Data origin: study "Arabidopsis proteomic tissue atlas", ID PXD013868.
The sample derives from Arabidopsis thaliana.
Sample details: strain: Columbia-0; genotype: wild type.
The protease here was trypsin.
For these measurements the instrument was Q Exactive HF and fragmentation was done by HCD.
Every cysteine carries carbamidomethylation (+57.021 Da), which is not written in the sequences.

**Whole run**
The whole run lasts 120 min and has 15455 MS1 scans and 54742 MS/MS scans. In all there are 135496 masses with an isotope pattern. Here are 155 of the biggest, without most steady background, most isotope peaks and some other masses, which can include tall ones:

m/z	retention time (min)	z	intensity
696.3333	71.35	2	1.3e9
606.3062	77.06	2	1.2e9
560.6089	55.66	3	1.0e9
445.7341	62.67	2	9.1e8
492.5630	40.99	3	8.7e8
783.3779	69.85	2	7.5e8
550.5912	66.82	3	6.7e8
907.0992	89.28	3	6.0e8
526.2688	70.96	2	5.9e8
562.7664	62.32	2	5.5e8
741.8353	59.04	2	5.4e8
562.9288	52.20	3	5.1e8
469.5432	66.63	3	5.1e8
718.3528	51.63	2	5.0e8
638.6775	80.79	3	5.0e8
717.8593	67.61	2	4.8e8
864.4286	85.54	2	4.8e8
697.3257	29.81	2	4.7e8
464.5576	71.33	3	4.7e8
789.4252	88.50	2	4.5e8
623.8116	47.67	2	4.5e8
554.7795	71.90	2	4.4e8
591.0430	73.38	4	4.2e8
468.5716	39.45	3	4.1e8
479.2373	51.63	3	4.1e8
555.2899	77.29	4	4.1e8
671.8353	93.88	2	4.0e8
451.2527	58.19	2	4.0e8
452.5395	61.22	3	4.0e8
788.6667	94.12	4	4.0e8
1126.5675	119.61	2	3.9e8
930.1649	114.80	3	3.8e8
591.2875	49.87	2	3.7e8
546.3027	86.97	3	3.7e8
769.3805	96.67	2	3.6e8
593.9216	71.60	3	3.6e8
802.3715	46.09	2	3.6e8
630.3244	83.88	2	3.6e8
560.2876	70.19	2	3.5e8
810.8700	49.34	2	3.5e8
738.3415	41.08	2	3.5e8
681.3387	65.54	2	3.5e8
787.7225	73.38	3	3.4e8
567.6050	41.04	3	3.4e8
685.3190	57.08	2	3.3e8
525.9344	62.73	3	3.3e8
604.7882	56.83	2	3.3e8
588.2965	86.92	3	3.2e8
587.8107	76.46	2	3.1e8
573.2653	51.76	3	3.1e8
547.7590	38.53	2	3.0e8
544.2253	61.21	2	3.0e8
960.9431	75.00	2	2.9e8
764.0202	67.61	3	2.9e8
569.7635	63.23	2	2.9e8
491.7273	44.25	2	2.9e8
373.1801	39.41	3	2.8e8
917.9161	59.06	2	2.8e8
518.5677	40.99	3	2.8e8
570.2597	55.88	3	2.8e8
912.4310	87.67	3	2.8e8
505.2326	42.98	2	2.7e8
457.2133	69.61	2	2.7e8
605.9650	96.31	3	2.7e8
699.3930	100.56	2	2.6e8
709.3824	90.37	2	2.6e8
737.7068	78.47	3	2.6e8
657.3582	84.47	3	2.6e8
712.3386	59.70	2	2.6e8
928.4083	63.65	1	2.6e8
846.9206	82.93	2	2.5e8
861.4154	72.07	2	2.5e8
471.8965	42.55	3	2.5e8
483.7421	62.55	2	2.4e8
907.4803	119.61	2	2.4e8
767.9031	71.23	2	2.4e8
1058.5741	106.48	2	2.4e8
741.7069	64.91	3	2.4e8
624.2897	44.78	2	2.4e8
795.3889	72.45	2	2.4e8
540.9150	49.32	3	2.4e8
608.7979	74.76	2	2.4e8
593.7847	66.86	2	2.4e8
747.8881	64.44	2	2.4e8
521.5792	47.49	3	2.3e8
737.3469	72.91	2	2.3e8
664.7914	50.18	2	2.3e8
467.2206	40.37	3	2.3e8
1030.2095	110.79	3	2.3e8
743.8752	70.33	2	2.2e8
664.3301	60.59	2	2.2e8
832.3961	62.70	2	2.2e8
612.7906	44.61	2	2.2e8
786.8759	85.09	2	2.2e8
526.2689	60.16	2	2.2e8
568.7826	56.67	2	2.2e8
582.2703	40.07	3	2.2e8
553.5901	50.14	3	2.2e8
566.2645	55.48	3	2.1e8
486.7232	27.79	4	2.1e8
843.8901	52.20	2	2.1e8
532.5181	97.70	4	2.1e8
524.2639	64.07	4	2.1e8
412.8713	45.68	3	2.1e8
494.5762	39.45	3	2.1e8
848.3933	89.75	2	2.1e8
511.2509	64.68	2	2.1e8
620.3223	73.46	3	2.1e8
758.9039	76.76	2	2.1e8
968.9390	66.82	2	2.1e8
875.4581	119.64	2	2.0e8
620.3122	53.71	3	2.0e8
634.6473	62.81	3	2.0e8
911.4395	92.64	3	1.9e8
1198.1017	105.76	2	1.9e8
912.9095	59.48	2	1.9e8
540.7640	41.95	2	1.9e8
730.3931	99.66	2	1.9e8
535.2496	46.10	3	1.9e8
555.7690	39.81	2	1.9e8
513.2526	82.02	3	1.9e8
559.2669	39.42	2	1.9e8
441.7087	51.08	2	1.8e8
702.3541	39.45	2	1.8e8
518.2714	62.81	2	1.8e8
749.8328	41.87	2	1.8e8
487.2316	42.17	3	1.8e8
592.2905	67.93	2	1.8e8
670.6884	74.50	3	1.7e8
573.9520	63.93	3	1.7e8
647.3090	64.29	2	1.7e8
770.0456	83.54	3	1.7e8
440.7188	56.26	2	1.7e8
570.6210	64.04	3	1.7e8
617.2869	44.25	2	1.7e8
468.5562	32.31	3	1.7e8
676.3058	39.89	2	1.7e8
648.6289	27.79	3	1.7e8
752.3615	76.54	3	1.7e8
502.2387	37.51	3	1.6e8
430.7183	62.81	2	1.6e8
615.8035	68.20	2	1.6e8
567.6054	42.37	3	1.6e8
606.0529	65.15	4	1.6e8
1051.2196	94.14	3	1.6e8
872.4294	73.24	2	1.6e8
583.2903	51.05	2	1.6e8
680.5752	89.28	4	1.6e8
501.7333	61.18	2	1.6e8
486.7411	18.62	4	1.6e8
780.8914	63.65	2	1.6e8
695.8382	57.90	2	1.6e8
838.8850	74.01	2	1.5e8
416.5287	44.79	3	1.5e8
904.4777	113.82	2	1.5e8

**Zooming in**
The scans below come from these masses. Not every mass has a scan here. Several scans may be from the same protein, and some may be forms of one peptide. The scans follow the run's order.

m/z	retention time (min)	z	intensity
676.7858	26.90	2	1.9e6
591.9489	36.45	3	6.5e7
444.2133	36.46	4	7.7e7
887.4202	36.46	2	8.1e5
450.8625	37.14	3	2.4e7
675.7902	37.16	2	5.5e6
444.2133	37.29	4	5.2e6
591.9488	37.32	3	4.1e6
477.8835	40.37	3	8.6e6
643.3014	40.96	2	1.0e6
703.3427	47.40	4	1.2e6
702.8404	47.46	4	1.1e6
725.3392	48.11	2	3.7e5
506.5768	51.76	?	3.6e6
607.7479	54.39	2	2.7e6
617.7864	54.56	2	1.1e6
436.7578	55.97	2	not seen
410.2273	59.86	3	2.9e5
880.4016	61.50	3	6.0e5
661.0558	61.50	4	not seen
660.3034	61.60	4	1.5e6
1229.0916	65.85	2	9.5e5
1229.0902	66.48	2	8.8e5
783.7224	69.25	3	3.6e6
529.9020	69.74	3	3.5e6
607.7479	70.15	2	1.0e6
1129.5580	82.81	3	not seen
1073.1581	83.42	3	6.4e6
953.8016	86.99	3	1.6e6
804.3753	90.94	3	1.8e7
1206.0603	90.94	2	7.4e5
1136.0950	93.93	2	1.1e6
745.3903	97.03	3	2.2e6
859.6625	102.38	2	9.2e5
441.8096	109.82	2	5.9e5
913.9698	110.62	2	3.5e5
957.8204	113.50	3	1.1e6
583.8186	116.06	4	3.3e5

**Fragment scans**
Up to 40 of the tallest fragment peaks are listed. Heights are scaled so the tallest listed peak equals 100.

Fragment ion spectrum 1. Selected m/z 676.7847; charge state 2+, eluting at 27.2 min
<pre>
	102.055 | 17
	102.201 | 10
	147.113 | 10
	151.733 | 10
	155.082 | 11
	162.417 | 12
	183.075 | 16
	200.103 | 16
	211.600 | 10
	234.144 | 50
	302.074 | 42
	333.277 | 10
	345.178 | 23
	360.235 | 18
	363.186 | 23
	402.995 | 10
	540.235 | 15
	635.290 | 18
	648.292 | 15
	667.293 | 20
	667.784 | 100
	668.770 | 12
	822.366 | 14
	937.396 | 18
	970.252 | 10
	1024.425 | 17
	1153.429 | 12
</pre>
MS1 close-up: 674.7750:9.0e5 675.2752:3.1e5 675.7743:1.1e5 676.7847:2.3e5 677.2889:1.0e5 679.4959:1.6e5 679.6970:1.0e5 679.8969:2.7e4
Identified fragments: y(1) +K (147.113), y(2) +S (234.144), y(3) +E (363.186), y(7) (822.366), y(8) +D (937.396), y(9) +S (1024.425), b(2) +QA (200.103), y(3)-H2O (345.178), b(2)-NH3 (183.075), prec-H2O 2+ (667.784), imm. E (102.055)
ID: QAESDCDAIESK
Match confidence: 0.99
Protein: Neurofilament light protein (At5g25070, Q8L4Q6)

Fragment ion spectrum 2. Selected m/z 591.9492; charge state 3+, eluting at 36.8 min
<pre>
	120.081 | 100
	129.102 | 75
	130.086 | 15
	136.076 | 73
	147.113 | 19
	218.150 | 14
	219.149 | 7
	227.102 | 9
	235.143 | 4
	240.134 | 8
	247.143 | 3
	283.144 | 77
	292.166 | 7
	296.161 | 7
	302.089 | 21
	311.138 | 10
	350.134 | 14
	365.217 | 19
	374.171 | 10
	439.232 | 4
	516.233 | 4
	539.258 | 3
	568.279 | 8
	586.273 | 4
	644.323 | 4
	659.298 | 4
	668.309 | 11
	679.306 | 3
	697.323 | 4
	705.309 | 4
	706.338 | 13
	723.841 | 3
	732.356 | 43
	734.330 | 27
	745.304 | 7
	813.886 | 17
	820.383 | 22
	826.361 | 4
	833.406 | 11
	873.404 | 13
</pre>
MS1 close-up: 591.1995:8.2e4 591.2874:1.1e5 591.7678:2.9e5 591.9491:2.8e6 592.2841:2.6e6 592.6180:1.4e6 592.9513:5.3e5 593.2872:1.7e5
Identified fragments: y(1) +K (147.113), y(2) +A (218.150), y(3) +F (365.217), y(5) 2+ +PE (296.161), y(6) +D (706.338), y(7) +N (820.383), y(9) 2+ +EK (539.258), y(11) 2+ +EE (668.309), y(12) 2+ +K (732.356), y(13) 2+ +Y (813.886), b(2) +FY (311.138), b(3) +K (439.232), b(4) +E (568.279), b(5) +E (697.323), b(6) +E (826.361), b(11) 2+ (705.309), y(1)-H2O (129.102), y(1)-NH3 (130.086), y(11)-H2O 2+ (659.298), y(12)-NH3 2+ (723.841), b(5)-H2O (679.306), a(2) (283.144), prec-NH3 3+ (586.273), PE internal (227.102), YK internal (292.166), PEF internal (374.171), KEEE internal (516.233), imm. F (120.081), imm. Y (136.076)
ID: FYKEEEKNDPEFAK
Match confidence: 0.85
Other candidates: FYKEEEKNEPDFAK, probability 0.15
More than one sequence is compatible with the scan.
Protein: Phosphoglycerate kinase 1, chloroplastic (PGK1, Q9LD57)

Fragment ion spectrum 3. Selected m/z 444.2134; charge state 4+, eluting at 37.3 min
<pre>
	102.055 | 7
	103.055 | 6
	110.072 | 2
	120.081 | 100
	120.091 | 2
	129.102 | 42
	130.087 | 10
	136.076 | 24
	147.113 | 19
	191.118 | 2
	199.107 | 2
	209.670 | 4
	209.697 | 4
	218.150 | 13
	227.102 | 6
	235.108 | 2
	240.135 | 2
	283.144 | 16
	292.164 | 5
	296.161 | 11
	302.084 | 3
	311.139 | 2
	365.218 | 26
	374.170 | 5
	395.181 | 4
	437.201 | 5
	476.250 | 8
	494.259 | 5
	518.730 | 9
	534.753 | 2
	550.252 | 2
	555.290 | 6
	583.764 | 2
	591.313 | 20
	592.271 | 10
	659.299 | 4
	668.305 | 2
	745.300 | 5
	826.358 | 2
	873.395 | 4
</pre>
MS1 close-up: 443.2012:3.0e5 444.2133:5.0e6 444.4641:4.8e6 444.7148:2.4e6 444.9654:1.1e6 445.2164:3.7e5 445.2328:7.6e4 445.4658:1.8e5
The same neutral mass as scan 2, in a different charge state and at about the same time. Recurring here: that scan's b(2), b(6), y(1), y(2), y(3), y(5) 2+ and y(11) 2+.
Identified fragments: y(1) +K (147.113), y(2) +A (218.150), y(3) +F (365.218), y(4) +E (494.259), y(5) +P (591.313), y(5) 2+ (296.161), y(11) 2+ (668.305), b(2) +FY (311.139), b(6) (826.358), b(8) 2+ +KN (534.753), b(9) 2+ +D (592.271), b(9) 3+ (395.181), y(1)-H2O (129.102), y(1)-NH3 (130.087), y(4)-H2O (476.250), y(11)-H2O 2+ (659.299), a(2) (283.144), PE-CO internal (199.107), PE internal (227.102), YK internal (292.164), PEF internal (374.170), YKEE internal (550.252), imm. E (102.055), imm. F (120.081), imm. Y (136.076)
ID: FYKEEEKNDPEFAK
Match confidence: 0.99
Protein: Phosphoglycerate kinase 1, chloroplastic (PGK1, Q9LD57)

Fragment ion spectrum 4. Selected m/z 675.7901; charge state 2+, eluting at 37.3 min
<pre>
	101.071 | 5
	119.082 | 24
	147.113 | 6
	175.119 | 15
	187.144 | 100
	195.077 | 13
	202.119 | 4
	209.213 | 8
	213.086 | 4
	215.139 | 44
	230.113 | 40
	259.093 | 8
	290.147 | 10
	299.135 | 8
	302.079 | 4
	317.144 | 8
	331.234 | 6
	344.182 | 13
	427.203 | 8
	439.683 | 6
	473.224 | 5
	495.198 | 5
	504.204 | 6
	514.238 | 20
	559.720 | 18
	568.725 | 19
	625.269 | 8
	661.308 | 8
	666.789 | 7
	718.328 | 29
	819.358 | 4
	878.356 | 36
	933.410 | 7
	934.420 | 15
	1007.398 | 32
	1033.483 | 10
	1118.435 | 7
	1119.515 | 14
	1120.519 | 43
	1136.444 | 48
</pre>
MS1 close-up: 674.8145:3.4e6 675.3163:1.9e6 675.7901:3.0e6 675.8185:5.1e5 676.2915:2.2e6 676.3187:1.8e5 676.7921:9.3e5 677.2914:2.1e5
Identified fragments: y(1) +R (175.119), y(2) +D (290.147), y(3) +H (427.203), y(4) +S (514.238), y(5) +F (661.308), y(6) +G (718.328), y(7) +C (878.356), y(7) 2+ (439.683), y(8) +E (1007.398), y(8) 2+ (504.204), y(9) +E (1136.444), y(9) 2+ (568.725), y(10) 2+ +L (625.269), b(2) +TL (215.139), b(3) +E (344.182), b(4) +E (473.224), y(8)-H2O 2+ (495.198), y(9)-H2O (1118.435), y(9)-H2O 2+ (559.720), a(2) (187.144), prec-H2O 2+ (666.789), EE internal (259.093)
ID: TLEECGFSHDR
Match confidence: 0.99
Protein: Serine decarboxylase (SDC, Q9MA74)
Likely also present: TQSVNDDEEALK (2+, m/z 674.81): y(1) (147.113), b(2) (230.113), b(3) (317.144), y(3) (331.234), y(8) (933.410), y(10) (1119.515)

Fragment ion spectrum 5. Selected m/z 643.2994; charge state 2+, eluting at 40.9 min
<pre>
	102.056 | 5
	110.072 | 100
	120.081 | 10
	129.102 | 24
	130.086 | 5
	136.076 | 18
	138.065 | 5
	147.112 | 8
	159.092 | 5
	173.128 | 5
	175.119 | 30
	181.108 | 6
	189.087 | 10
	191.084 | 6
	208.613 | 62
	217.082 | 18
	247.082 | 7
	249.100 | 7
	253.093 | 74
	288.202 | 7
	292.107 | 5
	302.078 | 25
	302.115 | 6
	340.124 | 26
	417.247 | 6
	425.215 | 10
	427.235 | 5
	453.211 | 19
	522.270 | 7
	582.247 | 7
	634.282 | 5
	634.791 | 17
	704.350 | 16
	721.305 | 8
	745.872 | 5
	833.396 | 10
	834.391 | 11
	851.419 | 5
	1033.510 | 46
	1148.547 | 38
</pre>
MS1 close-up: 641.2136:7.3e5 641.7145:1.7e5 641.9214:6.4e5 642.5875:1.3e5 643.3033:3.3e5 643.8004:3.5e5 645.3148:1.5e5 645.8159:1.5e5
Identified fragments: y(1) +R (175.119), y(5) (704.350), y(6) +E (833.396), y(8) +SL (1033.510), y(9) +D (1148.547), b(2) +HD (253.093), b(3) +S (340.124), b(4) +L (453.211), b(5) +E (582.247), a(4) (425.215), prec-NH3 2+ (634.791), imm. E (102.056), imm. H (110.072)
ID: HDSLEQCLQR
Match confidence: 0.99
Protein: Nuclear pore complex protein NUP88 (NUP88, Q9FFK6)

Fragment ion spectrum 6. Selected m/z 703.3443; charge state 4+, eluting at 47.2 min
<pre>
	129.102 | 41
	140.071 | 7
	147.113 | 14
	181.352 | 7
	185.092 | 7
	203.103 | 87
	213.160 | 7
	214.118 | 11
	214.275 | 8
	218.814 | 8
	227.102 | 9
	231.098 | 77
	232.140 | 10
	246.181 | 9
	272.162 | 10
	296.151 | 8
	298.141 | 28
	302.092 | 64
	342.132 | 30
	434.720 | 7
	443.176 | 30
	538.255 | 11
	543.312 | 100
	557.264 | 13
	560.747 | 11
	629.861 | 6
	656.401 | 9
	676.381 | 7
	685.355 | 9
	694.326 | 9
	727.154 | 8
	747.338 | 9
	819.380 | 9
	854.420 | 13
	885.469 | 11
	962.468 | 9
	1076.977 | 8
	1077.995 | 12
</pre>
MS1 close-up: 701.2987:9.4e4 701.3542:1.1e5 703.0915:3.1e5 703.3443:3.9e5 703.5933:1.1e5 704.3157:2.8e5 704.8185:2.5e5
Identified fragments: y(1) +K (147.113), y(2) +V (246.181), y(5) +PAE (543.312), y(5) 2+ (272.162), y(6) +I (656.401), y(8) +ND (885.469), b(2) +TE (231.098), b(20) 2+ (1076.977), y(1)-H2O (129.102), y(8)-NH3 2+ (434.720), b(3)-H2O (342.132), b(4)-H2O (443.176), a(2) (203.103), PE internal (227.102), PAE internal (298.141)
ID: TEETKAEGPDESKPPPETNDIPAEVK with an M+2 precursor
Match confidence: 0.60
Protein: anthranilate phosphoribosyltransferase (AT9943_LOCUS19440, A0A7G2FDD9), if the peptide is right

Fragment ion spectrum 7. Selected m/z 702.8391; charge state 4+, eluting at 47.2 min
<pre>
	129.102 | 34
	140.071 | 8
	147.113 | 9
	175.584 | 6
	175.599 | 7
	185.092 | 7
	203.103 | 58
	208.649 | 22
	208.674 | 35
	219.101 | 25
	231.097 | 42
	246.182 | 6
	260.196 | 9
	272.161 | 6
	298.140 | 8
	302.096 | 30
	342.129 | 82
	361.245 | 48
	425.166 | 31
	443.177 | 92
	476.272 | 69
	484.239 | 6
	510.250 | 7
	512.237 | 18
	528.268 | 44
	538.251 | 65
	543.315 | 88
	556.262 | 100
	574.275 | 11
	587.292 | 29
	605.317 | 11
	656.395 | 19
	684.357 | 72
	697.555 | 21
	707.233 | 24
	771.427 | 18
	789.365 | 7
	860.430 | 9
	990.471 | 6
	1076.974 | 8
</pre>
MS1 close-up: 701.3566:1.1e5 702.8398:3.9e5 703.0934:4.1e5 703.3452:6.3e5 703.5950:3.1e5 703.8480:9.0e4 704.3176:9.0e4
Identified fragments: y(1) +K (147.113), y(2) +V (246.182), y(5) +PAE (543.315), y(5) 2+ (272.161), y(6) +I (656.395), y(7) +D (771.427), b(2) +TE (231.097), b(7) (789.365), b(20) 2+ (1076.974), y(1)-H2O (129.102), b(3)-H2O (342.129), b(4)-H2O (443.177), a(2) (203.103), PAE internal (298.140)
ID: TEETKAEGPDESKPPPETNDIPAEVK
Match confidence: 0.90
Protein: anthranilate phosphoribosyltransferase (AT9943_LOCUS19440, A0A7G2FDD9)

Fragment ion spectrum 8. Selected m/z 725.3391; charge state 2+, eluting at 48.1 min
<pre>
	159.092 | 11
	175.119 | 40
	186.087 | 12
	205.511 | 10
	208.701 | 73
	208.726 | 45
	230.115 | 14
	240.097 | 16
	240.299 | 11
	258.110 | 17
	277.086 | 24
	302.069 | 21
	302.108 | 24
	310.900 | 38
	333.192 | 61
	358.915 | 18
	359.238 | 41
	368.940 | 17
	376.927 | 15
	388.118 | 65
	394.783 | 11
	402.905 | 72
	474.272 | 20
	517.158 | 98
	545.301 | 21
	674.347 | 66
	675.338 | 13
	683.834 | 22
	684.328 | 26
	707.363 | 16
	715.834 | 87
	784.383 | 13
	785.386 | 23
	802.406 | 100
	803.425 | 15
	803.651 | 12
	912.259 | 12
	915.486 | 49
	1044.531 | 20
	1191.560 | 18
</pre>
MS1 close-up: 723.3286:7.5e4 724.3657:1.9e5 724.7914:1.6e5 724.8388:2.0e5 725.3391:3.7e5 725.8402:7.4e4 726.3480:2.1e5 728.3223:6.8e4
Identified fragments: y(1) +R (175.119), y(3) +LA (359.238), y(4) +D (474.272), y(5) +A (545.301), y(6) +E (674.347), y(7) +Q (802.406), y(8) +I (915.486), y(9) +E (1044.531), y(10) +M[Oxidation] (1191.560), b(2) +QE (258.110), y(7)-H2O (784.383), y(7)-NH3 (785.386), b(2)-H2O (240.097), b(3)-NH3 (388.118), b(4)-NH3 (517.158), a(2) (230.115), prec-H2O 2+ (715.834), EM[Oxidation] internal (277.086)
ID: QEM[Oxidation]EIQEADLAR with an M+1 precursor
Match confidence: 0.99
Protein: Phospholipase-like protein (PEARLI 4) family protein (AXX17_At2g11980, A0A178VYY8)

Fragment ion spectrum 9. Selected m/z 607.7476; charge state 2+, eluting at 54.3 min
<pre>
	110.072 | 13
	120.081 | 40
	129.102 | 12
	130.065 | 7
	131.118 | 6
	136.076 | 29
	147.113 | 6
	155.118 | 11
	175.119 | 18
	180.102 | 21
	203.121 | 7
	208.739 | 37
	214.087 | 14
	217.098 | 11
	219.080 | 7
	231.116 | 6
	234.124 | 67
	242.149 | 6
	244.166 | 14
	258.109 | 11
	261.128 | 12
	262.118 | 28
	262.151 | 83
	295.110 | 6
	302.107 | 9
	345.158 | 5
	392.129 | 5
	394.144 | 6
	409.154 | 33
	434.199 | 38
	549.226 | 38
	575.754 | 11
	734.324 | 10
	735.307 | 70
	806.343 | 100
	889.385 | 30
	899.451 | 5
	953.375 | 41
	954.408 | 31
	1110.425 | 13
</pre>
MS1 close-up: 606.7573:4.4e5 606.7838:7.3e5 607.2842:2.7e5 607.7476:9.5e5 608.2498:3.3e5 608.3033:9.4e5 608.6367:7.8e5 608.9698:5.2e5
Identified fragments: y(1) +R (175.119), y(2) +S (262.151), y(4) +GD (434.199), y(5) +D (549.226), y(6) +W (735.307), y(7) +A (806.343), y(8) +M[Oxidation] (953.375), b(2) +NF (262.118), b(3) +M[Oxidation] (409.154), y(8)-CH4SO (889.385), b(3)-CH4SO (345.158), b(3)-NH3 (392.129), a(2) (234.124), M[Oxidation]A internal (219.080), FM[Oxidation] internal (295.110), imm. F (120.081)
ID: NFM[Oxidation]AWDGDSR
Match confidence: 0.99
Protein: Nuclear pore complex protein NUP88 (NUP88, Q9FFK6)

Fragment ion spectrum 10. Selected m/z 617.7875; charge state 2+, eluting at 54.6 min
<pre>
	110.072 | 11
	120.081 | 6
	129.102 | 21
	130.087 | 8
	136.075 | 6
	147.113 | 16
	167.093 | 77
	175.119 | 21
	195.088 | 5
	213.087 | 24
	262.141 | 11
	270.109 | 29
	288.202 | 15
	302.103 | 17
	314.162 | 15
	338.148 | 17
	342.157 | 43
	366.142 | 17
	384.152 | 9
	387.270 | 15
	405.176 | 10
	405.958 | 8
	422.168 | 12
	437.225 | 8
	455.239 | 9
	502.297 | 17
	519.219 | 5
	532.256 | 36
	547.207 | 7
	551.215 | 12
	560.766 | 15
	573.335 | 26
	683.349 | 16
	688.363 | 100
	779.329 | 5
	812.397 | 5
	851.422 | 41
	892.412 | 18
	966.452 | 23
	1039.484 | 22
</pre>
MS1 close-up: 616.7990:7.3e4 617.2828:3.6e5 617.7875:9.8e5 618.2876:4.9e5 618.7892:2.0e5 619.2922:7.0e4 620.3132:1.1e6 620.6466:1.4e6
Identified fragments: y(1) +R (175.119), y(2) +L (288.202), y(3) +V (387.270), y(4) +D (502.297), y(5) +A (573.335), y(6) +N[Deamidated] (688.363), y(7) +Y (851.422), y(8) +D (966.452), y(9) 2+ +P (532.256), y(10) 2+ +G (560.766), b(5) (384.152), b(5)-H2O (366.142), PD internal (213.087), GPD internal (270.109), imm. Y (136.075)
ID: GGGPDYN[Deamidated]ADVLR
Match confidence: 0.99
Protein: anthranilate phosphoribosyltransferase (AT9943_LOCUS19440, A0A7G2FDD9)

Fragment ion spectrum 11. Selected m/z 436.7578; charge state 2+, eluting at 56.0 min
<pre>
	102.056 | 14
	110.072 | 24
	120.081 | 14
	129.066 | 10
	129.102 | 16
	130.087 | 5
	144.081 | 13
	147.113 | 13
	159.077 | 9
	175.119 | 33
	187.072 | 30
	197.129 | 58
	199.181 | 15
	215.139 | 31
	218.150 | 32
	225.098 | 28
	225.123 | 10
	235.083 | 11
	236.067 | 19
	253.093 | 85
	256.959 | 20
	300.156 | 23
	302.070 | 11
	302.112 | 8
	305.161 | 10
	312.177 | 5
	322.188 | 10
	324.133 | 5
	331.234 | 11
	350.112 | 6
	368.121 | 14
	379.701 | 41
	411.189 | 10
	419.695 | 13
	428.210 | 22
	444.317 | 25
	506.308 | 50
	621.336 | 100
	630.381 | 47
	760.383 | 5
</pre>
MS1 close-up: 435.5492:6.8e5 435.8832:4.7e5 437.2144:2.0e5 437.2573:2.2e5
Identified fragments: y(1) +K (147.113), y(2) +A (218.150), y(3) +I (331.234), y(4) +L (444.317), y(6) +GE (630.381), b(3) +EIG (300.156), y(1)-H2O (129.102), y(1)-NH3 (130.087), b(2)-H2O (225.123), b(4)-H2O (411.189), a(1) (102.056), a(2) (215.139)
ID: EIGELIAK
Match confidence: 0.95
Protein: Chaperonin CPN60, mitochondrial (CPN60, P29197) (or a close relative)

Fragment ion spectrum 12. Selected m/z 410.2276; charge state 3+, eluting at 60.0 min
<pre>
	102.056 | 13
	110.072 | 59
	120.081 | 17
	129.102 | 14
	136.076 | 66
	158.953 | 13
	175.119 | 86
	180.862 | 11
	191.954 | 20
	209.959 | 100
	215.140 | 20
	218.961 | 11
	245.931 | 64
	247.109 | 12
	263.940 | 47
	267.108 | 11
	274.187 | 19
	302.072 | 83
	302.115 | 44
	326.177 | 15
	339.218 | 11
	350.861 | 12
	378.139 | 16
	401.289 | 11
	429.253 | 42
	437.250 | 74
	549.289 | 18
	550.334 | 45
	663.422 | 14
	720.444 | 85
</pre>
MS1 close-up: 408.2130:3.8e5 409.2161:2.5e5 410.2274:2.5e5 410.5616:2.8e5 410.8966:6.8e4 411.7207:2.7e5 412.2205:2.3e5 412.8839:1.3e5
Identified fragments: y(1) +R (175.119), y(2) +V (274.187), y(3) +Y (437.250), y(4) +L (550.334), y(5) +L (663.422), y(6) +G (720.444), y(7) 2+ +H (429.253), y(9)-H2O 2+ (549.289), a(2) (215.140), EH internal (267.108), imm. E (102.056), imm. H (110.072), imm. Y (136.076)
ID: LEEHGLLYVR
Match confidence: 0.99
Protein: Clavaminate synthase-like protein At3g21360 (At3g21360, Q9LIG0)

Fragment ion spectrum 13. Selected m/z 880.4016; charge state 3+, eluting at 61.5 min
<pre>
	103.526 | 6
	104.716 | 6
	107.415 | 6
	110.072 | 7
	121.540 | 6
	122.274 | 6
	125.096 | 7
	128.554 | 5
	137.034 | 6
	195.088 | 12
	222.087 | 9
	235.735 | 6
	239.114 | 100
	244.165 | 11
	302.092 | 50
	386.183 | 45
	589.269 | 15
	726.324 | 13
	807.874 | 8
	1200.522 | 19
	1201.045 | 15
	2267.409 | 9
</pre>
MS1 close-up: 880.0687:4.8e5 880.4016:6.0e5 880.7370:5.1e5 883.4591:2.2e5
Identified fragments: y(6) (589.269), y(7) +H (726.324), y(15) 2+ (807.874), y(22) 2+ (1200.522), b(2) +TH (239.114), b(3) +F (386.183), HG internal (195.088), imm. H (110.072)
ID: THFYTTSGELQSNGELFHGNGEGR with an M+1 precursor
Match confidence: 0.30
Other candidates: THFYTTSGELQSN[Deamidated]GELFHGNGEGR, probability 0.25
The extra dalton could be deamidation or an isotope peak.
Protein: Nonsense-mediated mRNA decay factor SMG7-like (SMG7L, Q9FZ99), if the peptide is right

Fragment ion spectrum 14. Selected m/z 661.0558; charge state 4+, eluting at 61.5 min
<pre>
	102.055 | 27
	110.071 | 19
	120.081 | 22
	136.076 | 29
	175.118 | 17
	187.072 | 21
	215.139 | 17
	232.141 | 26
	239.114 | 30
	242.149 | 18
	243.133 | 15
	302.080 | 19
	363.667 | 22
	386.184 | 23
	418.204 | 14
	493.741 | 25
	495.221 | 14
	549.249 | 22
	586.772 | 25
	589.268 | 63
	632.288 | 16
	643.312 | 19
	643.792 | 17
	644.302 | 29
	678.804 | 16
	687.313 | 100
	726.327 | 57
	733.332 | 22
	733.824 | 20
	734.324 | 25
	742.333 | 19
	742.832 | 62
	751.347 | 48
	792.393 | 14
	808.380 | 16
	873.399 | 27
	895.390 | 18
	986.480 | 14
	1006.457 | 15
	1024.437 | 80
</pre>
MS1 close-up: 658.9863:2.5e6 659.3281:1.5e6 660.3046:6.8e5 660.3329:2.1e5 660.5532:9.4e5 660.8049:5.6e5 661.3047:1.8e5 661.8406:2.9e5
Identified fragments: y(1) +R (175.118), y(2) +G (232.141), y(4) +GE (418.204), y(6) +GN (589.268), y(7) +H (726.327), y(7) 2+ (363.667), y(8) +F (873.399), y(9) +L (986.480), y(9) 2+ (493.741), y(11) 2+ +GE (586.772), y(12) 2+ +N (643.792), y(13) 2+ +S (687.313), b(2) +TH (239.114), b(3) +F (386.184), b(4) +Y (549.249), b(6) +TT (751.347), b(8) +SG (895.390), b(9) +E (1024.437), b(13) 2+ (733.824), y(13)-NH3 2+ (678.804), y(14)-H2O 2+ (742.333), y(14)-NH3 2+ (742.832), b(5)-H2O (632.288), b(6)-H2O (733.332), GE internal (187.072), EL-CO internal (215.139), LQ internal (242.149), EL internal (243.133), imm. E (102.055), imm. H (110.071), imm. F (120.081), imm. Y (136.076), b(13) 2+ iso1 (734.324)
ID: THFYTTSGELQSNGELFHGNGEGR with an M+3 precursor
Match confidence: 0.95
Protein: Nonsense-mediated mRNA decay factor SMG7-like (SMG7L, Q9FZ99)

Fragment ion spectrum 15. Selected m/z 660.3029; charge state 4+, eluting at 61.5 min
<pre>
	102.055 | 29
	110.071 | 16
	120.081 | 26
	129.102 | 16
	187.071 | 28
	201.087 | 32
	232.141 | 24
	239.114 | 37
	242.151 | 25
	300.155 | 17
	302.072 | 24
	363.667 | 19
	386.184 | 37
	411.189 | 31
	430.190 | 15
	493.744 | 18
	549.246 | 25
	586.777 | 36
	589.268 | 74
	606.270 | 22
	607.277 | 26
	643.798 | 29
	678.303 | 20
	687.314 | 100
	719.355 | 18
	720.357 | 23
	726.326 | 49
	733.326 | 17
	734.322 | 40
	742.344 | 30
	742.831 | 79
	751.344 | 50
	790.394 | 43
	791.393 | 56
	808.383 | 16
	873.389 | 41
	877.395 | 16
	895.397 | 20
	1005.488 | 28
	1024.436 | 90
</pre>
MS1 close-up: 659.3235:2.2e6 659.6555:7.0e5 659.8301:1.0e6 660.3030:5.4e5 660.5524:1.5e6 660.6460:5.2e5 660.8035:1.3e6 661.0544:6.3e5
Identified fragments: y(2) +GR (232.141), y(6) (589.268), y(7) +H (726.326), y(7) 2+ (363.667), y(8) +F (873.389), y(9) 2+ +L (493.744), y(11) 2+ +GE (586.777), y(12) 2+ +N (643.798), y(13) 2+ +S (687.314), b(2) +TH (239.114), b(3) +F (386.184), b(4) +Y (549.246), b(6) +TT (751.344), b(8) +SG (895.397), b(9) +E (1024.436), y(13)-H2O 2+ (678.303), y(14)-H2O 2+ (742.344), y(14)-NH3 2+ (742.831), b(6)-H2O (733.326), b(8)-H2O (877.395), GE internal (187.071), LQ internal (242.151), GEL internal (300.155), imm. E (102.055), imm. H (110.071), imm. F (120.081)
ID: THFYTTSGELQSNGELFHGNGEGR
Match confidence: 0.99
Protein: Nonsense-mediated mRNA decay factor SMG7-like (SMG7L, Q9FZ99)

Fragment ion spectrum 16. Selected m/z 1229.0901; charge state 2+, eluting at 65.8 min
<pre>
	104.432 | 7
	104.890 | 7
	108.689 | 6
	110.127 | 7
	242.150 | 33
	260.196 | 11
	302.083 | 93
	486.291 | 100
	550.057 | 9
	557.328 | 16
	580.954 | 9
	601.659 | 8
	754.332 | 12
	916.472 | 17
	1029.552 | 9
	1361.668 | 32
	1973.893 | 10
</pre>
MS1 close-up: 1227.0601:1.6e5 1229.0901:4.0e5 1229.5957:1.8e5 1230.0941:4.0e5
Identified fragments: y(2) +LK (260.196), y(4) +PE (486.291), y(5) +A (557.328), y(9) (916.472), y(10) +L (1029.552), y(21) (1973.893), b(2) +LQ (242.150)
ID: LQIEN[Deamidated]GGGEGENSAALNSSAAPELK
Match confidence: 0.75
Other candidates: LQIENGGGEGEN[Deamidated]SAALNSSAAPELK, probability 0.10
Protein: Exocyst complex component EXO84C (EXO84C, Q9SY60)

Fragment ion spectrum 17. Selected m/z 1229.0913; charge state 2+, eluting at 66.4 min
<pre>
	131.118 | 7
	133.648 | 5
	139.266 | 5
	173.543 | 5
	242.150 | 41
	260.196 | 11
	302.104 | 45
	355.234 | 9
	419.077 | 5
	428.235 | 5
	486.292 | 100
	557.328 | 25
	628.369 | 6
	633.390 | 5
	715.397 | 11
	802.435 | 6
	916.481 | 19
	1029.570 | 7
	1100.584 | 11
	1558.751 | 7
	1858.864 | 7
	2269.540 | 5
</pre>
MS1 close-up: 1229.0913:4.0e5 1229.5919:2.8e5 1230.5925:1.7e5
Identified fragments: y(2) +LK (260.196), y(4) +PE (486.292), y(5) +A (557.328), y(6) +A (628.369), y(7) +S (715.397), y(8) +S (802.435), y(9) +N (916.481), y(10) +L (1029.570), y(11) +A (1100.584), y(16) (1558.751), y(20) (1858.864), b(2) +LQ (242.150), b(3) +I (355.234)
ID: LQIEN[Deamidated]GGGEGENSAALNSSAAPELK
Match confidence: 0.85
Protein: Exocyst complex component EXO84C (EXO84C, Q9SY60)

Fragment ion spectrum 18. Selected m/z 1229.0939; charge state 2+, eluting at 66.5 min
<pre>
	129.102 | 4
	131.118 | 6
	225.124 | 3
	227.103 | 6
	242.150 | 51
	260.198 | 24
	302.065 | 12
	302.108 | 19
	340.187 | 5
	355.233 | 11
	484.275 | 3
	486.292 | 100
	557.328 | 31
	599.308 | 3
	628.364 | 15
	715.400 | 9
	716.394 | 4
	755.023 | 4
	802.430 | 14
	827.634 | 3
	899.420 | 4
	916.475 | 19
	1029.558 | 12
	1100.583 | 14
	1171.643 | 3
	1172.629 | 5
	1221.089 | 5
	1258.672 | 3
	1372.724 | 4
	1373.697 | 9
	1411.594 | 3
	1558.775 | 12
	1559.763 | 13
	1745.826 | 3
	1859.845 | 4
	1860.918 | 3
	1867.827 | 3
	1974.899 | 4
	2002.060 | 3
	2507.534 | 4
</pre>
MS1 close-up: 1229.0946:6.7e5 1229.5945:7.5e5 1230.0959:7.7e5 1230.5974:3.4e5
The same precursor as scan 17 and at about the same time. Shared peaks include that scan's y(5), y(6), y(7), y(8), y(9), y(10), y(11) and y(16).
Identified fragments: y(2) +LK (260.198), y(4) +PE (486.292), y(5) +A (557.328), y(6) +A (628.364), y(7) +S (715.400), y(8) +S (802.430), y(9) +N (916.475), y(10) +L (1029.558), y(11) +A (1100.583), y(12) +A (1171.643), y(13) +S (1258.672), y(14) +N (1372.724), y(16) +GE (1558.775), b(2) +LQ (242.150), b(3) +I (355.233), b(4) +E (484.275), b(5) +N[Deamidated] (599.308), b(9) (899.420), y(1)-H2O (129.102), b(2)-NH3 (225.124), b(15)-NH3 (1411.594), PE internal (227.103), PEL internal (340.187)
ID: LQIEN[Deamidated]GGGEGENSAALNSSAAPELK
Match confidence: 0.90
Other candidates: LQIENGGGEGEN[Deamidated]SAALNSSAAPELK, probability 0.10
The fragments leave the site open.
Protein: Exocyst complex component EXO84C (EXO84C, Q9SY60)

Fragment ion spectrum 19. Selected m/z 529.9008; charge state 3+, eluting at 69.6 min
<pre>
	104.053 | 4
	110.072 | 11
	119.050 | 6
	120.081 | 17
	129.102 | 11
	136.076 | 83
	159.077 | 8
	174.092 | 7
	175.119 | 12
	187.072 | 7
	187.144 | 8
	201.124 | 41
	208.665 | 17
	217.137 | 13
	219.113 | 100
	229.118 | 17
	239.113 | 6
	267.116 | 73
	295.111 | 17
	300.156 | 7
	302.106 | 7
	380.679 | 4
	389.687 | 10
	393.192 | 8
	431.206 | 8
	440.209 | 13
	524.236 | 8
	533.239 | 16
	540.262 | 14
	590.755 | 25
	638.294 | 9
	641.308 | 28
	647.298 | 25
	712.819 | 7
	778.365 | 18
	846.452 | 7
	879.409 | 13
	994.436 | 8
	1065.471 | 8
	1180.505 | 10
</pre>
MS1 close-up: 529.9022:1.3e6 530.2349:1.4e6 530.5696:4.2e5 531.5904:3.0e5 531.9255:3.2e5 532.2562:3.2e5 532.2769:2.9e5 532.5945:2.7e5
Identified fragments: y(1) +R (175.119), y(3) +SM (393.192), y(4) +F (540.262), y(5) +T (641.308), y(6) +H (778.365), y(6) 2+ (389.687), y(7) +T (879.409), y(7) 2+ (440.209), y(8) +D (994.436), y(9) +A (1065.471), y(9) 2+ (533.239), y(10) +D (1180.505), y(10) 2+ (590.755), y(11) 2+ +L (647.298), y(12) 2+ +M (712.819), b(2) +YM (295.111), y(6)-H2O 2+ (380.679), y(7)-H2O 2+ (431.206), y(11)-H2O 2+ (638.294), a(2) (267.116), DA-CO internal (159.077), DA internal (187.072), LD-CO internal (201.124), LD internal (229.118), TH internal (239.113), LDA internal (300.156), imm. M (104.053), imm. H (110.072), imm. F (120.081), imm. Y (136.076)
ID: YMLDADTHTFSMR
Match confidence: 0.99
Protein: anthranilate phosphoribosyltransferase (AT9943_LOCUS19440, A0A7G2FDD9)

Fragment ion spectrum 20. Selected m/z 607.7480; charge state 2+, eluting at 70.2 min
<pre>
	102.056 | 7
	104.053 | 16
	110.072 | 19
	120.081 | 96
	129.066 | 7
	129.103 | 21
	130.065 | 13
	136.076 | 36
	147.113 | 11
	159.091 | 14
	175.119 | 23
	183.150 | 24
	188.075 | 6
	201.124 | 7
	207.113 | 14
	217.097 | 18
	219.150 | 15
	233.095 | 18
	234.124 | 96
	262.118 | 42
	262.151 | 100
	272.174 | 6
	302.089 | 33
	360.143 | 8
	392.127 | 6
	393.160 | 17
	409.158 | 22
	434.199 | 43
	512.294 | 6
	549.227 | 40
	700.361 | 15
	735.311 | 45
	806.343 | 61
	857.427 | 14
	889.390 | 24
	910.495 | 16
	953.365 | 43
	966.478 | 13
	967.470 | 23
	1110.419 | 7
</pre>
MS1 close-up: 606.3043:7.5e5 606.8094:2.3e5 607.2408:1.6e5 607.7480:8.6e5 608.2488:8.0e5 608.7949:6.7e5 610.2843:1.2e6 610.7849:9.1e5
The same precursor as scan 9, but 16 min later. Shared peaks include scan 9's b(2), b(3), y(1), y(2), y(4), y(5), y(6) and y(7).
Identified fragments: y(1) +R (175.119), y(2) +S (262.151), y(4) +GD (434.199), y(5) +D (549.227), y(6) +W (735.311), y(7) +A (806.343), b(2) +NF (262.118), b(3) +M[Oxidation] (409.158), b(3)-NH3 (392.127), a(2) (234.124), imm. M (104.053), imm. F (120.081), imm. W (159.091)
ID: NFM[Oxidation]AWDGDSR
Match confidence: 0.99
Protein: Nuclear pore complex protein NUP88 (NUP88, Q9FFK6)

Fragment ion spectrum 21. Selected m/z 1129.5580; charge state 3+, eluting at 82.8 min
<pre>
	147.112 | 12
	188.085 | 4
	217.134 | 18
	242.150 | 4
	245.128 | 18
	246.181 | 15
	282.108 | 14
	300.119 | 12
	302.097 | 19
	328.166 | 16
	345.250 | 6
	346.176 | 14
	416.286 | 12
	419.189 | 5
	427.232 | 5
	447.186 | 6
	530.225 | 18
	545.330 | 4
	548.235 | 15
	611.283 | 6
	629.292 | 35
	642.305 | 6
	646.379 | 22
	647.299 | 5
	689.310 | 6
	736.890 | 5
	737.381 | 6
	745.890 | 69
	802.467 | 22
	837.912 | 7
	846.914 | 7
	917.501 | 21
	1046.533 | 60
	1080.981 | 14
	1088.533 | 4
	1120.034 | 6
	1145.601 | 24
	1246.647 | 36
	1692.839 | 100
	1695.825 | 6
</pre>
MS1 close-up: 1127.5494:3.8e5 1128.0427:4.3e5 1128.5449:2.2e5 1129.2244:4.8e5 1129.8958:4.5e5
Identified fragments: -
ID: no confident match

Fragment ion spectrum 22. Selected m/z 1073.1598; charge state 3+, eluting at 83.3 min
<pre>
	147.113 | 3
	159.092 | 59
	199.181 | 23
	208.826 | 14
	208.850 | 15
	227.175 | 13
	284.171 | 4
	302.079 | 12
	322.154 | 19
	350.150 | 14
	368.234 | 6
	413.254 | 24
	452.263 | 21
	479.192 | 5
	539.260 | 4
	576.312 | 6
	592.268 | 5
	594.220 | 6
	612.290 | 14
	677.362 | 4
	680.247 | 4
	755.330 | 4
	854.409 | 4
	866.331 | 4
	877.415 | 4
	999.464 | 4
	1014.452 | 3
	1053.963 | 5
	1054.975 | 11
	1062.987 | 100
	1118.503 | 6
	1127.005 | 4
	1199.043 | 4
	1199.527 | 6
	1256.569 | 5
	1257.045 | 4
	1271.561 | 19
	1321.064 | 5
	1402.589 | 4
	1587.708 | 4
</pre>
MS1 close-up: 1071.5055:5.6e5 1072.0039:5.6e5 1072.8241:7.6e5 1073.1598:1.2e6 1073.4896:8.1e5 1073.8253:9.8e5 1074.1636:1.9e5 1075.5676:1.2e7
Identified fragments: y(1) +K (147.113), y(2) +H (284.171), y(4) +PA (452.263), y(5) +C (612.290), y(8) +NCI (999.464), y(11) +GTN (1271.561), y(18) 2+ (1014.452), y(19) 2+ +P (1062.987), y(20) 2+ +Q (1127.005), y(22) 2+ +GS (1199.043), y(23) 2+ +D (1256.569), y(24) 2+ +E (1321.064), y(25) 2+ +Y (1402.589), b(2) +LI (227.175), b(3) +W (413.254), b(4) +Y (576.312), b(7) +EDG (877.415), y(19)-H2O 2+ (1053.963), y(20)-NH3 2+ (1118.503), a(2) (199.181), WY-CO internal (322.154), WY internal (350.150), WYE internal (479.192), PPCLA internal (539.260), WYED internal (594.220), imm. W (159.092)
ID: LIWYEDGSQPPCLASEVGTNNCICPAHK with an M+1 precursor
Match confidence: 0.99
Protein: Serine decarboxylase (SDC, Q9MA74)

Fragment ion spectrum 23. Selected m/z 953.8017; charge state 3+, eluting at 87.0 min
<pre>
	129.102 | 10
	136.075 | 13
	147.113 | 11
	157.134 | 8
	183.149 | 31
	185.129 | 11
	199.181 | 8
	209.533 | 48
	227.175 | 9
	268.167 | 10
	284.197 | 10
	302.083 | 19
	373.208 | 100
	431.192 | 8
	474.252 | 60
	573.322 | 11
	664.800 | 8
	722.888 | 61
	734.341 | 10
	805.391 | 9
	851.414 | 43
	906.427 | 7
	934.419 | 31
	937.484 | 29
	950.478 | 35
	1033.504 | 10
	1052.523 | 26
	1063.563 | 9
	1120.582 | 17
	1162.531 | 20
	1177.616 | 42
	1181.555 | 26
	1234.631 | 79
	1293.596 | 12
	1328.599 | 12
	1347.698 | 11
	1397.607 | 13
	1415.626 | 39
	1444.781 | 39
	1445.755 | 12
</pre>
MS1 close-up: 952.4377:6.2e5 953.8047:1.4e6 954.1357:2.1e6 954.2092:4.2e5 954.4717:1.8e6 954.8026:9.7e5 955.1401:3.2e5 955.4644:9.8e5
Identified fragments: y(1) +K (147.113), y(3) +PE (373.208), y(4) +T (474.252), y(5) +V (573.322), y(7) +YD (851.414), y(8) +V (950.478), y(9) +L (1063.563), y(10) +G (1120.582), y(11) +G (1177.616), y(12) +G (1234.631), y(13) +L (1347.698), y(14) +P (1444.781), y(14) 2+ (722.888), b(2) +AL (185.129), b(3) +V (284.197), b(9) (937.484), b(10) +D (1052.523), b(11) +E (1181.555), b(12) +M[Oxidation] (1328.599), b(12) 2+ (664.800), b(13) +S (1415.626), y(1)-H2O (129.102), b(13)-H2O (1397.607), a(2) (157.134), PLG internal (268.167), imm. Y (136.075)
ID: ALVVHSCGLDEM[Oxidation]SPLGGGLVYDVTPEK
Match confidence: 0.99
Protein: anthranilate phosphoribosyltransferase (AT9943_LOCUS19440, A0A7G2FDD9)

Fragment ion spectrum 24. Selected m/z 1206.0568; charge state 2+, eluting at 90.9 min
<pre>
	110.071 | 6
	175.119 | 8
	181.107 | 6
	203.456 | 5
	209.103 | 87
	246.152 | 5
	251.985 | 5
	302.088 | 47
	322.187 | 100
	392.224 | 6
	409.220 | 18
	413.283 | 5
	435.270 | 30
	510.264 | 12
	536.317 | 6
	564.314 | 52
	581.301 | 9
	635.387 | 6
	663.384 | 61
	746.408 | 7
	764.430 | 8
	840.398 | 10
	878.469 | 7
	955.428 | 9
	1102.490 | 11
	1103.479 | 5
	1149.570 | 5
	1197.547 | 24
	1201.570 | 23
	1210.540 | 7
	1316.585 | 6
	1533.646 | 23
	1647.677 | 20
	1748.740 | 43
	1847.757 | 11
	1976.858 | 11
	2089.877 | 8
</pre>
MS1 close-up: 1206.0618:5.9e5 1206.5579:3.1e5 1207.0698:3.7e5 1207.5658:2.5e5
Identified fragments: y(1) +R (175.119), y(2) +A (246.152), y(3) +Y (409.220), y(4) +T (510.264), y(5) +A (581.301), y(7) +CV (840.398), y(8) +D (955.428), y(9) +F (1102.490), y(10) +V (1201.570), y(11) +D (1316.585), y(13) +GC (1533.646), y(14) +N (1647.677), y(15) +T (1748.740), y(17) +EV (1976.858), b(2) +AH (209.103), b(3) +I (322.187), b(4) +L (435.270), b(5) +E (564.314), b(6) +V (663.384), b(7) +T (764.430), b(8) +N (878.469), b(11) +GCD (1210.540), b(7)-H2O (746.408), a(2) (181.107), a(5) (536.317), a(6) (635.387), prec-NH3 2+ (1197.547), imm. H (110.071)
ID: AHILEVTNGCDVFDCVATYAR
Match confidence: 0.99
Protein: AT-hook motif nuclear-localized protein 23 (AHL23, O23620)

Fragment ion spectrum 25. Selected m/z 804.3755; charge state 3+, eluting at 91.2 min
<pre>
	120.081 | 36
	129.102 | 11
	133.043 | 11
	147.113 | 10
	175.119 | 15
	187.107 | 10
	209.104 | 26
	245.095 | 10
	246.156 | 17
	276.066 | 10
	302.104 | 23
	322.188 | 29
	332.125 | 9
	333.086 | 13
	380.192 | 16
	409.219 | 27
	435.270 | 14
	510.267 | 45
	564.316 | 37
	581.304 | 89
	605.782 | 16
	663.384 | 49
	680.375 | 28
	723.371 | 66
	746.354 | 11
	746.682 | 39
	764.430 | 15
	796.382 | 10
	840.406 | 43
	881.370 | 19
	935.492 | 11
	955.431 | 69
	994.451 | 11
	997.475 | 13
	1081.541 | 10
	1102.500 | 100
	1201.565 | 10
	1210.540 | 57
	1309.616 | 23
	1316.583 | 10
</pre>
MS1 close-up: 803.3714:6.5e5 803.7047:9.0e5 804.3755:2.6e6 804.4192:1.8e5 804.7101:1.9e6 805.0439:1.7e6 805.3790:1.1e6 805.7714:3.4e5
Same neutral mass as scan 24, in a different charge state and at about the same time. The peaks in common include that scan's y(3), y(4), y(5), y(7), y(8), y(9), y(10) and y(11).
Identified fragments: y(1) +R (175.119), y(2) +A (246.156), y(3) +Y (409.219), y(4) +T (510.267), y(5) +A (581.304), y(6) +V (680.375), y(7) +C (840.406), y(8) +D (955.431), y(9) +F (1102.500), y(10) +V (1201.565), y(11) +D (1316.583), b(2) +AH (209.104), b(3) +I (322.188), b(4) +L (435.270), b(5) +E (564.316), b(6) +V (663.384), b(7) +T (764.430), b(9) +NG (935.492), b(11) +CD (1210.540), b(11) 2+ (605.782), b(12) +V (1309.616), CD internal (276.066), GCD internal (333.086), imm. F (120.081), imm. C(cam) (133.043)
ID: AHILEVTNGCDVFDCVATYAR
Match confidence: 0.99
Protein: AT-hook motif nuclear-localized protein 23 (AHL23, O23620)

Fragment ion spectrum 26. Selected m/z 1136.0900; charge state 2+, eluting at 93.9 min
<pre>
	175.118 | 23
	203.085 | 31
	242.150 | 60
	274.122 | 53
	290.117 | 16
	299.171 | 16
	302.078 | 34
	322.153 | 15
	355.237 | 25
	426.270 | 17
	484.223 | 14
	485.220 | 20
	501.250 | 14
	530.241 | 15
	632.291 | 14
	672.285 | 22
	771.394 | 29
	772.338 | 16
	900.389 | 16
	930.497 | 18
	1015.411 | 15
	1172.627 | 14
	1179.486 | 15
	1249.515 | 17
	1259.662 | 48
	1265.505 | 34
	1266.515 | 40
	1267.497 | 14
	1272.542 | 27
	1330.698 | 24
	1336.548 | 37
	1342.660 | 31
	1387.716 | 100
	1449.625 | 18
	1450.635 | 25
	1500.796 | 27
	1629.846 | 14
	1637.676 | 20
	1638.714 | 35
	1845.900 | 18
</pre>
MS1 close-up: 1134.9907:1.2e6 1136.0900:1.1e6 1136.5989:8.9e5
Identified fragments: y(1) +R (175.118), y(9) (930.497), y(11) +LE (1172.627), y(12) +S (1259.662), y(13) +A (1330.698), y(14) +G (1387.716), y(15) +I (1500.796), y(16) +E (1629.846), y(18) +SE (1845.900), b(2) +LQ (242.150), b(3) +I (355.237), b(4) +A (426.270), b(7) +SEE (771.394), GGAL internal (299.171)
ID: LQIASEEIGASLEEQSGGALLR
Match confidence: 0.99
Protein: Conserved oligomeric Golgi complex subunit 7 (COG7, Q9FGN0)
Likely also present: AMALNMGMLASYDQSAEYM[Oxidation]R (2+, m/z 1135.00): b(2) (203.085), b(3) (274.122), y(2) (322.153), y(3) (485.220), b(5) (501.250), b(6) (632.291), y(7) (900.389), y(8) (1015.411), y(10) (1265.505), y(11) (1336.548), y(12) (1449.625)

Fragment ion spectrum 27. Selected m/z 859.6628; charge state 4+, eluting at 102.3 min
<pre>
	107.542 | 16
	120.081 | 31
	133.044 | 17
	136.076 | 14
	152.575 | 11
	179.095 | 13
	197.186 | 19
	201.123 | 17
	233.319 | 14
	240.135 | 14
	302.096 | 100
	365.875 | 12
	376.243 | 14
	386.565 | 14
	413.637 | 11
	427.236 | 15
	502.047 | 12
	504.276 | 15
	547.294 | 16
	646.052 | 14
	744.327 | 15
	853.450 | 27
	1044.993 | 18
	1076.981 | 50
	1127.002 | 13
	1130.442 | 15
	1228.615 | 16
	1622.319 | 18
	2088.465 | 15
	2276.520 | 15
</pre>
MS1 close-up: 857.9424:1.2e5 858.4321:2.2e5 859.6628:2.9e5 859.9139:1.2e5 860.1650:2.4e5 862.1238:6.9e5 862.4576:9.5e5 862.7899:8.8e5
Identified fragments: -
ID: unknown

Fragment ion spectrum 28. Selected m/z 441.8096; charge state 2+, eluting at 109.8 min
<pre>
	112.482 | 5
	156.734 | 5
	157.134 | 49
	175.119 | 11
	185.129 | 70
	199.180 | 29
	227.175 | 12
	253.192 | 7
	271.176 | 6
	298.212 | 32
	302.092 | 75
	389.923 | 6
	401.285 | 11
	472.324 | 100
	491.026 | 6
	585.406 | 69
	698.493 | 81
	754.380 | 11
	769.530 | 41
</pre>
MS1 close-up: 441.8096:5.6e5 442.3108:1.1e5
Identified fragments: y(1) +R (175.119), y(3) +LL (401.285), y(4) +A (472.324), y(5) +L (585.406), y(6) +L (698.493), y(7) +A (769.530), b(2) +LA (185.129), b(3) +L (298.212), y(2)-NH3 (271.176), a(2) (157.134), LL-CO internal (199.180), LL internal (227.175)
ID: LALLALLR
Match confidence: 0.99
Protein: Neurofilament light protein (At5g25070, Q8L4Q6)

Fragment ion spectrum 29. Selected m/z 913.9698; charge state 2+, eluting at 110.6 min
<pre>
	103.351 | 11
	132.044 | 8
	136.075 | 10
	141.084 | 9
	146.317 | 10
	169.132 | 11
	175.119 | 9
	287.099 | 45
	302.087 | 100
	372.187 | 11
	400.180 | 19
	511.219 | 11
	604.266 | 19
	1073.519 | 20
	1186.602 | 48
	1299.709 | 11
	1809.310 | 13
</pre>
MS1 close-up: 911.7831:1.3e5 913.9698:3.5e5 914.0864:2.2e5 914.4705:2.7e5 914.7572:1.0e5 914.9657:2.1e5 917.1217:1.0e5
Identified fragments: y(1) +R (175.119), y(5) (604.266), y(9) (1073.519), y(10) +I (1186.602), b(3) +DGN (287.099), b(4) +L (400.180), b(5)-NH3 (511.219), a(4) (372.187)
ID: DGNLQIIDQLIQADDR
Match confidence: 0.90
Protein: hypothetical protein (AT9943_LOCUS11069, A0A7G2EQ97)

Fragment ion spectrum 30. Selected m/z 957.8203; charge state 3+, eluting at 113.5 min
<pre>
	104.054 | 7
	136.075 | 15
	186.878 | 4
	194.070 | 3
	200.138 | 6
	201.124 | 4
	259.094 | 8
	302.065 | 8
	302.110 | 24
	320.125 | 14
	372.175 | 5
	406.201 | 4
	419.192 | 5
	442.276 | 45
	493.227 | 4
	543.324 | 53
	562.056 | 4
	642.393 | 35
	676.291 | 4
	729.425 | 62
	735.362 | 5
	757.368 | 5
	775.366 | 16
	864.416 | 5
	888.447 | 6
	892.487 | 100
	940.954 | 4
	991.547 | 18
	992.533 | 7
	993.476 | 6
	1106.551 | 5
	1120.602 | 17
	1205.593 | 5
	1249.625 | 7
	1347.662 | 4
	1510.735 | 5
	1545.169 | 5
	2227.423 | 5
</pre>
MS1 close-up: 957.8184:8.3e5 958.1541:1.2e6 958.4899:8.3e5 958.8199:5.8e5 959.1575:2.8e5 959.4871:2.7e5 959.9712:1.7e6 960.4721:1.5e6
Identified fragments: y(4) (442.276), y(5) +T (543.324), y(6) +V (642.393), y(7) +S (729.425), y(8) +Y (892.487), y(9) +V (991.547), y(10) +E (1120.602), y(11) +E (1249.625), b(3) +TSM (320.125), b(4) +V (419.192), b(6) +EQ (676.291), b(7) +V (775.366), b(8) +L (888.447), b(16) 2+ (940.954), b(7)-H2O (757.368), LS internal (201.124), EE internal (259.094), LEE internal (372.175), imm. M (104.054), imm. Y (136.075)
ID: TSMVEQVLSNKEYLEEVYSVTPLGR
Match confidence: 0.99
Protein: Tropinone reductase homolog At2g29260, chloroplastic (At2g29260, Q9ZW12)

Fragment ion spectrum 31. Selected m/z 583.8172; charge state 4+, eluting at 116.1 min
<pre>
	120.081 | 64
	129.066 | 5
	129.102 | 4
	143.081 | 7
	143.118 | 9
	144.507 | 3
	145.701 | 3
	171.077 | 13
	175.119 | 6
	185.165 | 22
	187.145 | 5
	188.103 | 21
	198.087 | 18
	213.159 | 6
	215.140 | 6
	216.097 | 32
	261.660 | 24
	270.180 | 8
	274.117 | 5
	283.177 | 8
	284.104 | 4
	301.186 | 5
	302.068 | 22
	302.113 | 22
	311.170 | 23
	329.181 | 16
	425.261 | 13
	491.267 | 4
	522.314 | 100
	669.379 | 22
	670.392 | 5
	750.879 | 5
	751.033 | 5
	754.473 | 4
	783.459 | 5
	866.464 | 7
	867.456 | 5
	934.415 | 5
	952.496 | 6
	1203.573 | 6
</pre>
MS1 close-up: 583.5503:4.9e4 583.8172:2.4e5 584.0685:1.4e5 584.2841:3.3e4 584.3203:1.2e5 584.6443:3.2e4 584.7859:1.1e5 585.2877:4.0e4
Identified fragments: -
ID: unassigned

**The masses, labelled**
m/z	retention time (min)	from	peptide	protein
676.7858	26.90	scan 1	QAESDCDAIESK	Neurofilament light protein (Q8L4Q6)
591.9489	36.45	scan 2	FYKEEEKNDPEFAK	PGK1
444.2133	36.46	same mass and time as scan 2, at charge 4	FYKEEEKNDPEFAK	PGK1
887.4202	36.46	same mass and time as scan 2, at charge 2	FYKEEEKNDPEFAK	PGK1
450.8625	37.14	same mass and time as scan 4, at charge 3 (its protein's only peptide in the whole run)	TLEECGFSHDR	SDC (rests on one peptide)
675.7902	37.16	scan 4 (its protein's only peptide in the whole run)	TLEECGFSHDR	SDC (rests on one peptide)
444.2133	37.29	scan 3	FYKEEEKNDPEFAK	PGK1
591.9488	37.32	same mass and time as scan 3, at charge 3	FYKEEEKNDPEFAK	PGK1
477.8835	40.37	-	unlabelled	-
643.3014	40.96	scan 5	HDSLEQCLQR	NUP88
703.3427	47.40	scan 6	TEETKAEGPDESKPPPETNDIPAEVK with an M+2 precursor (uncertain)	anthranilate phosphoribosyltransferase (A0A7G2FDD9), if the peptide is right
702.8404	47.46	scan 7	TEETKAEGPDESKPPPETNDIPAEVK	anthranilate phosphoribosyltransferase (A0A7G2FDD9)
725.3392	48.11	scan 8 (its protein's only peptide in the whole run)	QEM[Oxidation]EIQEADLAR with an M+1 precursor	Phospholipase-like protein (PEARLI 4) family protein (A0A178VYY8) (rests on one peptide)
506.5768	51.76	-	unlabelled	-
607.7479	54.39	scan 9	NFM[Oxidation]AWDGDSR	NUP88
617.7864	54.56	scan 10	GGGPDYN[Deamidated]ADVLR	anthranilate phosphoribosyltransferase (A0A7G2FDD9)
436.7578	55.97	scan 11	EIGELIAK	CPN60 (or a close relative)
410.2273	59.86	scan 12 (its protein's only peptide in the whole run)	LEEHGLLYVR	At3g21360 (rests on one peptide)
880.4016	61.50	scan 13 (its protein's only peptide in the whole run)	THFYTTSGELQSNGELFHGNGEGR with an M+1 precursor (only a guess)	SMG7L, if the peptide is right (rests on one peptide)
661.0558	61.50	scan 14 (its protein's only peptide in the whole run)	THFYTTSGELQSNGELFHGNGEGR with an M+3 precursor	SMG7L (rests on one peptide)
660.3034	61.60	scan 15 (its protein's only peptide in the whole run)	THFYTTSGELQSNGELFHGNGEGR	SMG7L (rests on one peptide)
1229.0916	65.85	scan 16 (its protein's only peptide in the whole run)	LQIEN[Deamidated]GGGEGENSAALNSSAAPELK (uncertain)	EXO84C (rests on one peptide)
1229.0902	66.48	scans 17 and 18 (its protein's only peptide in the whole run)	LQIEN[Deamidated]GGGEGENSAALNSSAAPELK (site uncertain)	EXO84C (rests on one peptide)
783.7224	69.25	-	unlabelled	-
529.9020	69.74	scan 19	YMLDADTHTFSMR	anthranilate phosphoribosyltransferase (A0A7G2FDD9)
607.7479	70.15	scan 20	NFM[Oxidation]AWDGDSR	NUP88
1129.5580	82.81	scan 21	unlabelled	-
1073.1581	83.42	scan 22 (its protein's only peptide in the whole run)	LIWYEDGSQPPCLASEVGTNNCICPAHK with an M+1 precursor	SDC (rests on one peptide)
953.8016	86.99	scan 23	ALVVHSCGLDEM[Oxidation]SPLGGGLVYDVTPEK	anthranilate phosphoribosyltransferase (A0A7G2FDD9)
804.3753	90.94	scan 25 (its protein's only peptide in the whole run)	AHILEVTNGCDVFDCVATYAR	AHL23 (rests on one peptide)
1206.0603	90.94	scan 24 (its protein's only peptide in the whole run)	AHILEVTNGCDVFDCVATYAR	AHL23 (rests on one peptide)
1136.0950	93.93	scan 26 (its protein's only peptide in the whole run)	LQIASEEIGASLEEQSGGALLR	COG7 (rests on one peptide)
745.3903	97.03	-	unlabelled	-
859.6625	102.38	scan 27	unlabelled	-
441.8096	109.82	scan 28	LALLALLR	Neurofilament light protein (Q8L4Q6)
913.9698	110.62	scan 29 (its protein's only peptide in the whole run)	DGNLQIIDQLIQADDR	hypothetical protein (A0A7G2EQ97) (rests on one peptide)
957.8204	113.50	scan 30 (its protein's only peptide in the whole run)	TSMVEQVLSNKEYLEEVYSVTPLGR	At2g29260 (rests on one peptide)
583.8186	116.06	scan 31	unlabelled	-

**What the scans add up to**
- Scans 1 and 28: 2 peptides of Neurofilament light protein (At5g25070, Q8L4Q6). These scans cover residues 269-288 of its 736 residues.
- Scans 4 and 22: 2 peptides of Serine decarboxylase (SDC, Q9MA74). These scans cover residues 266-276 and 455-482 of its 482 residues.
- Scans 5, 9 and 20: 2 peptides of Nuclear pore complex protein NUP88 (NUP88, Q9FFK6). These scans cover residues 54-63 and 688-697 of its 810 residues.
- Scans 7, 10, 19 and 23: 4 peptides of anthranilate phosphoribosyltransferase (AT9943_LOCUS19440, A0A7G2FDD9). These scans cover residues 157-182, 828-840, 1368-1394 and 1417-1428 of its 1493 residues. Scan 6 may belong here too.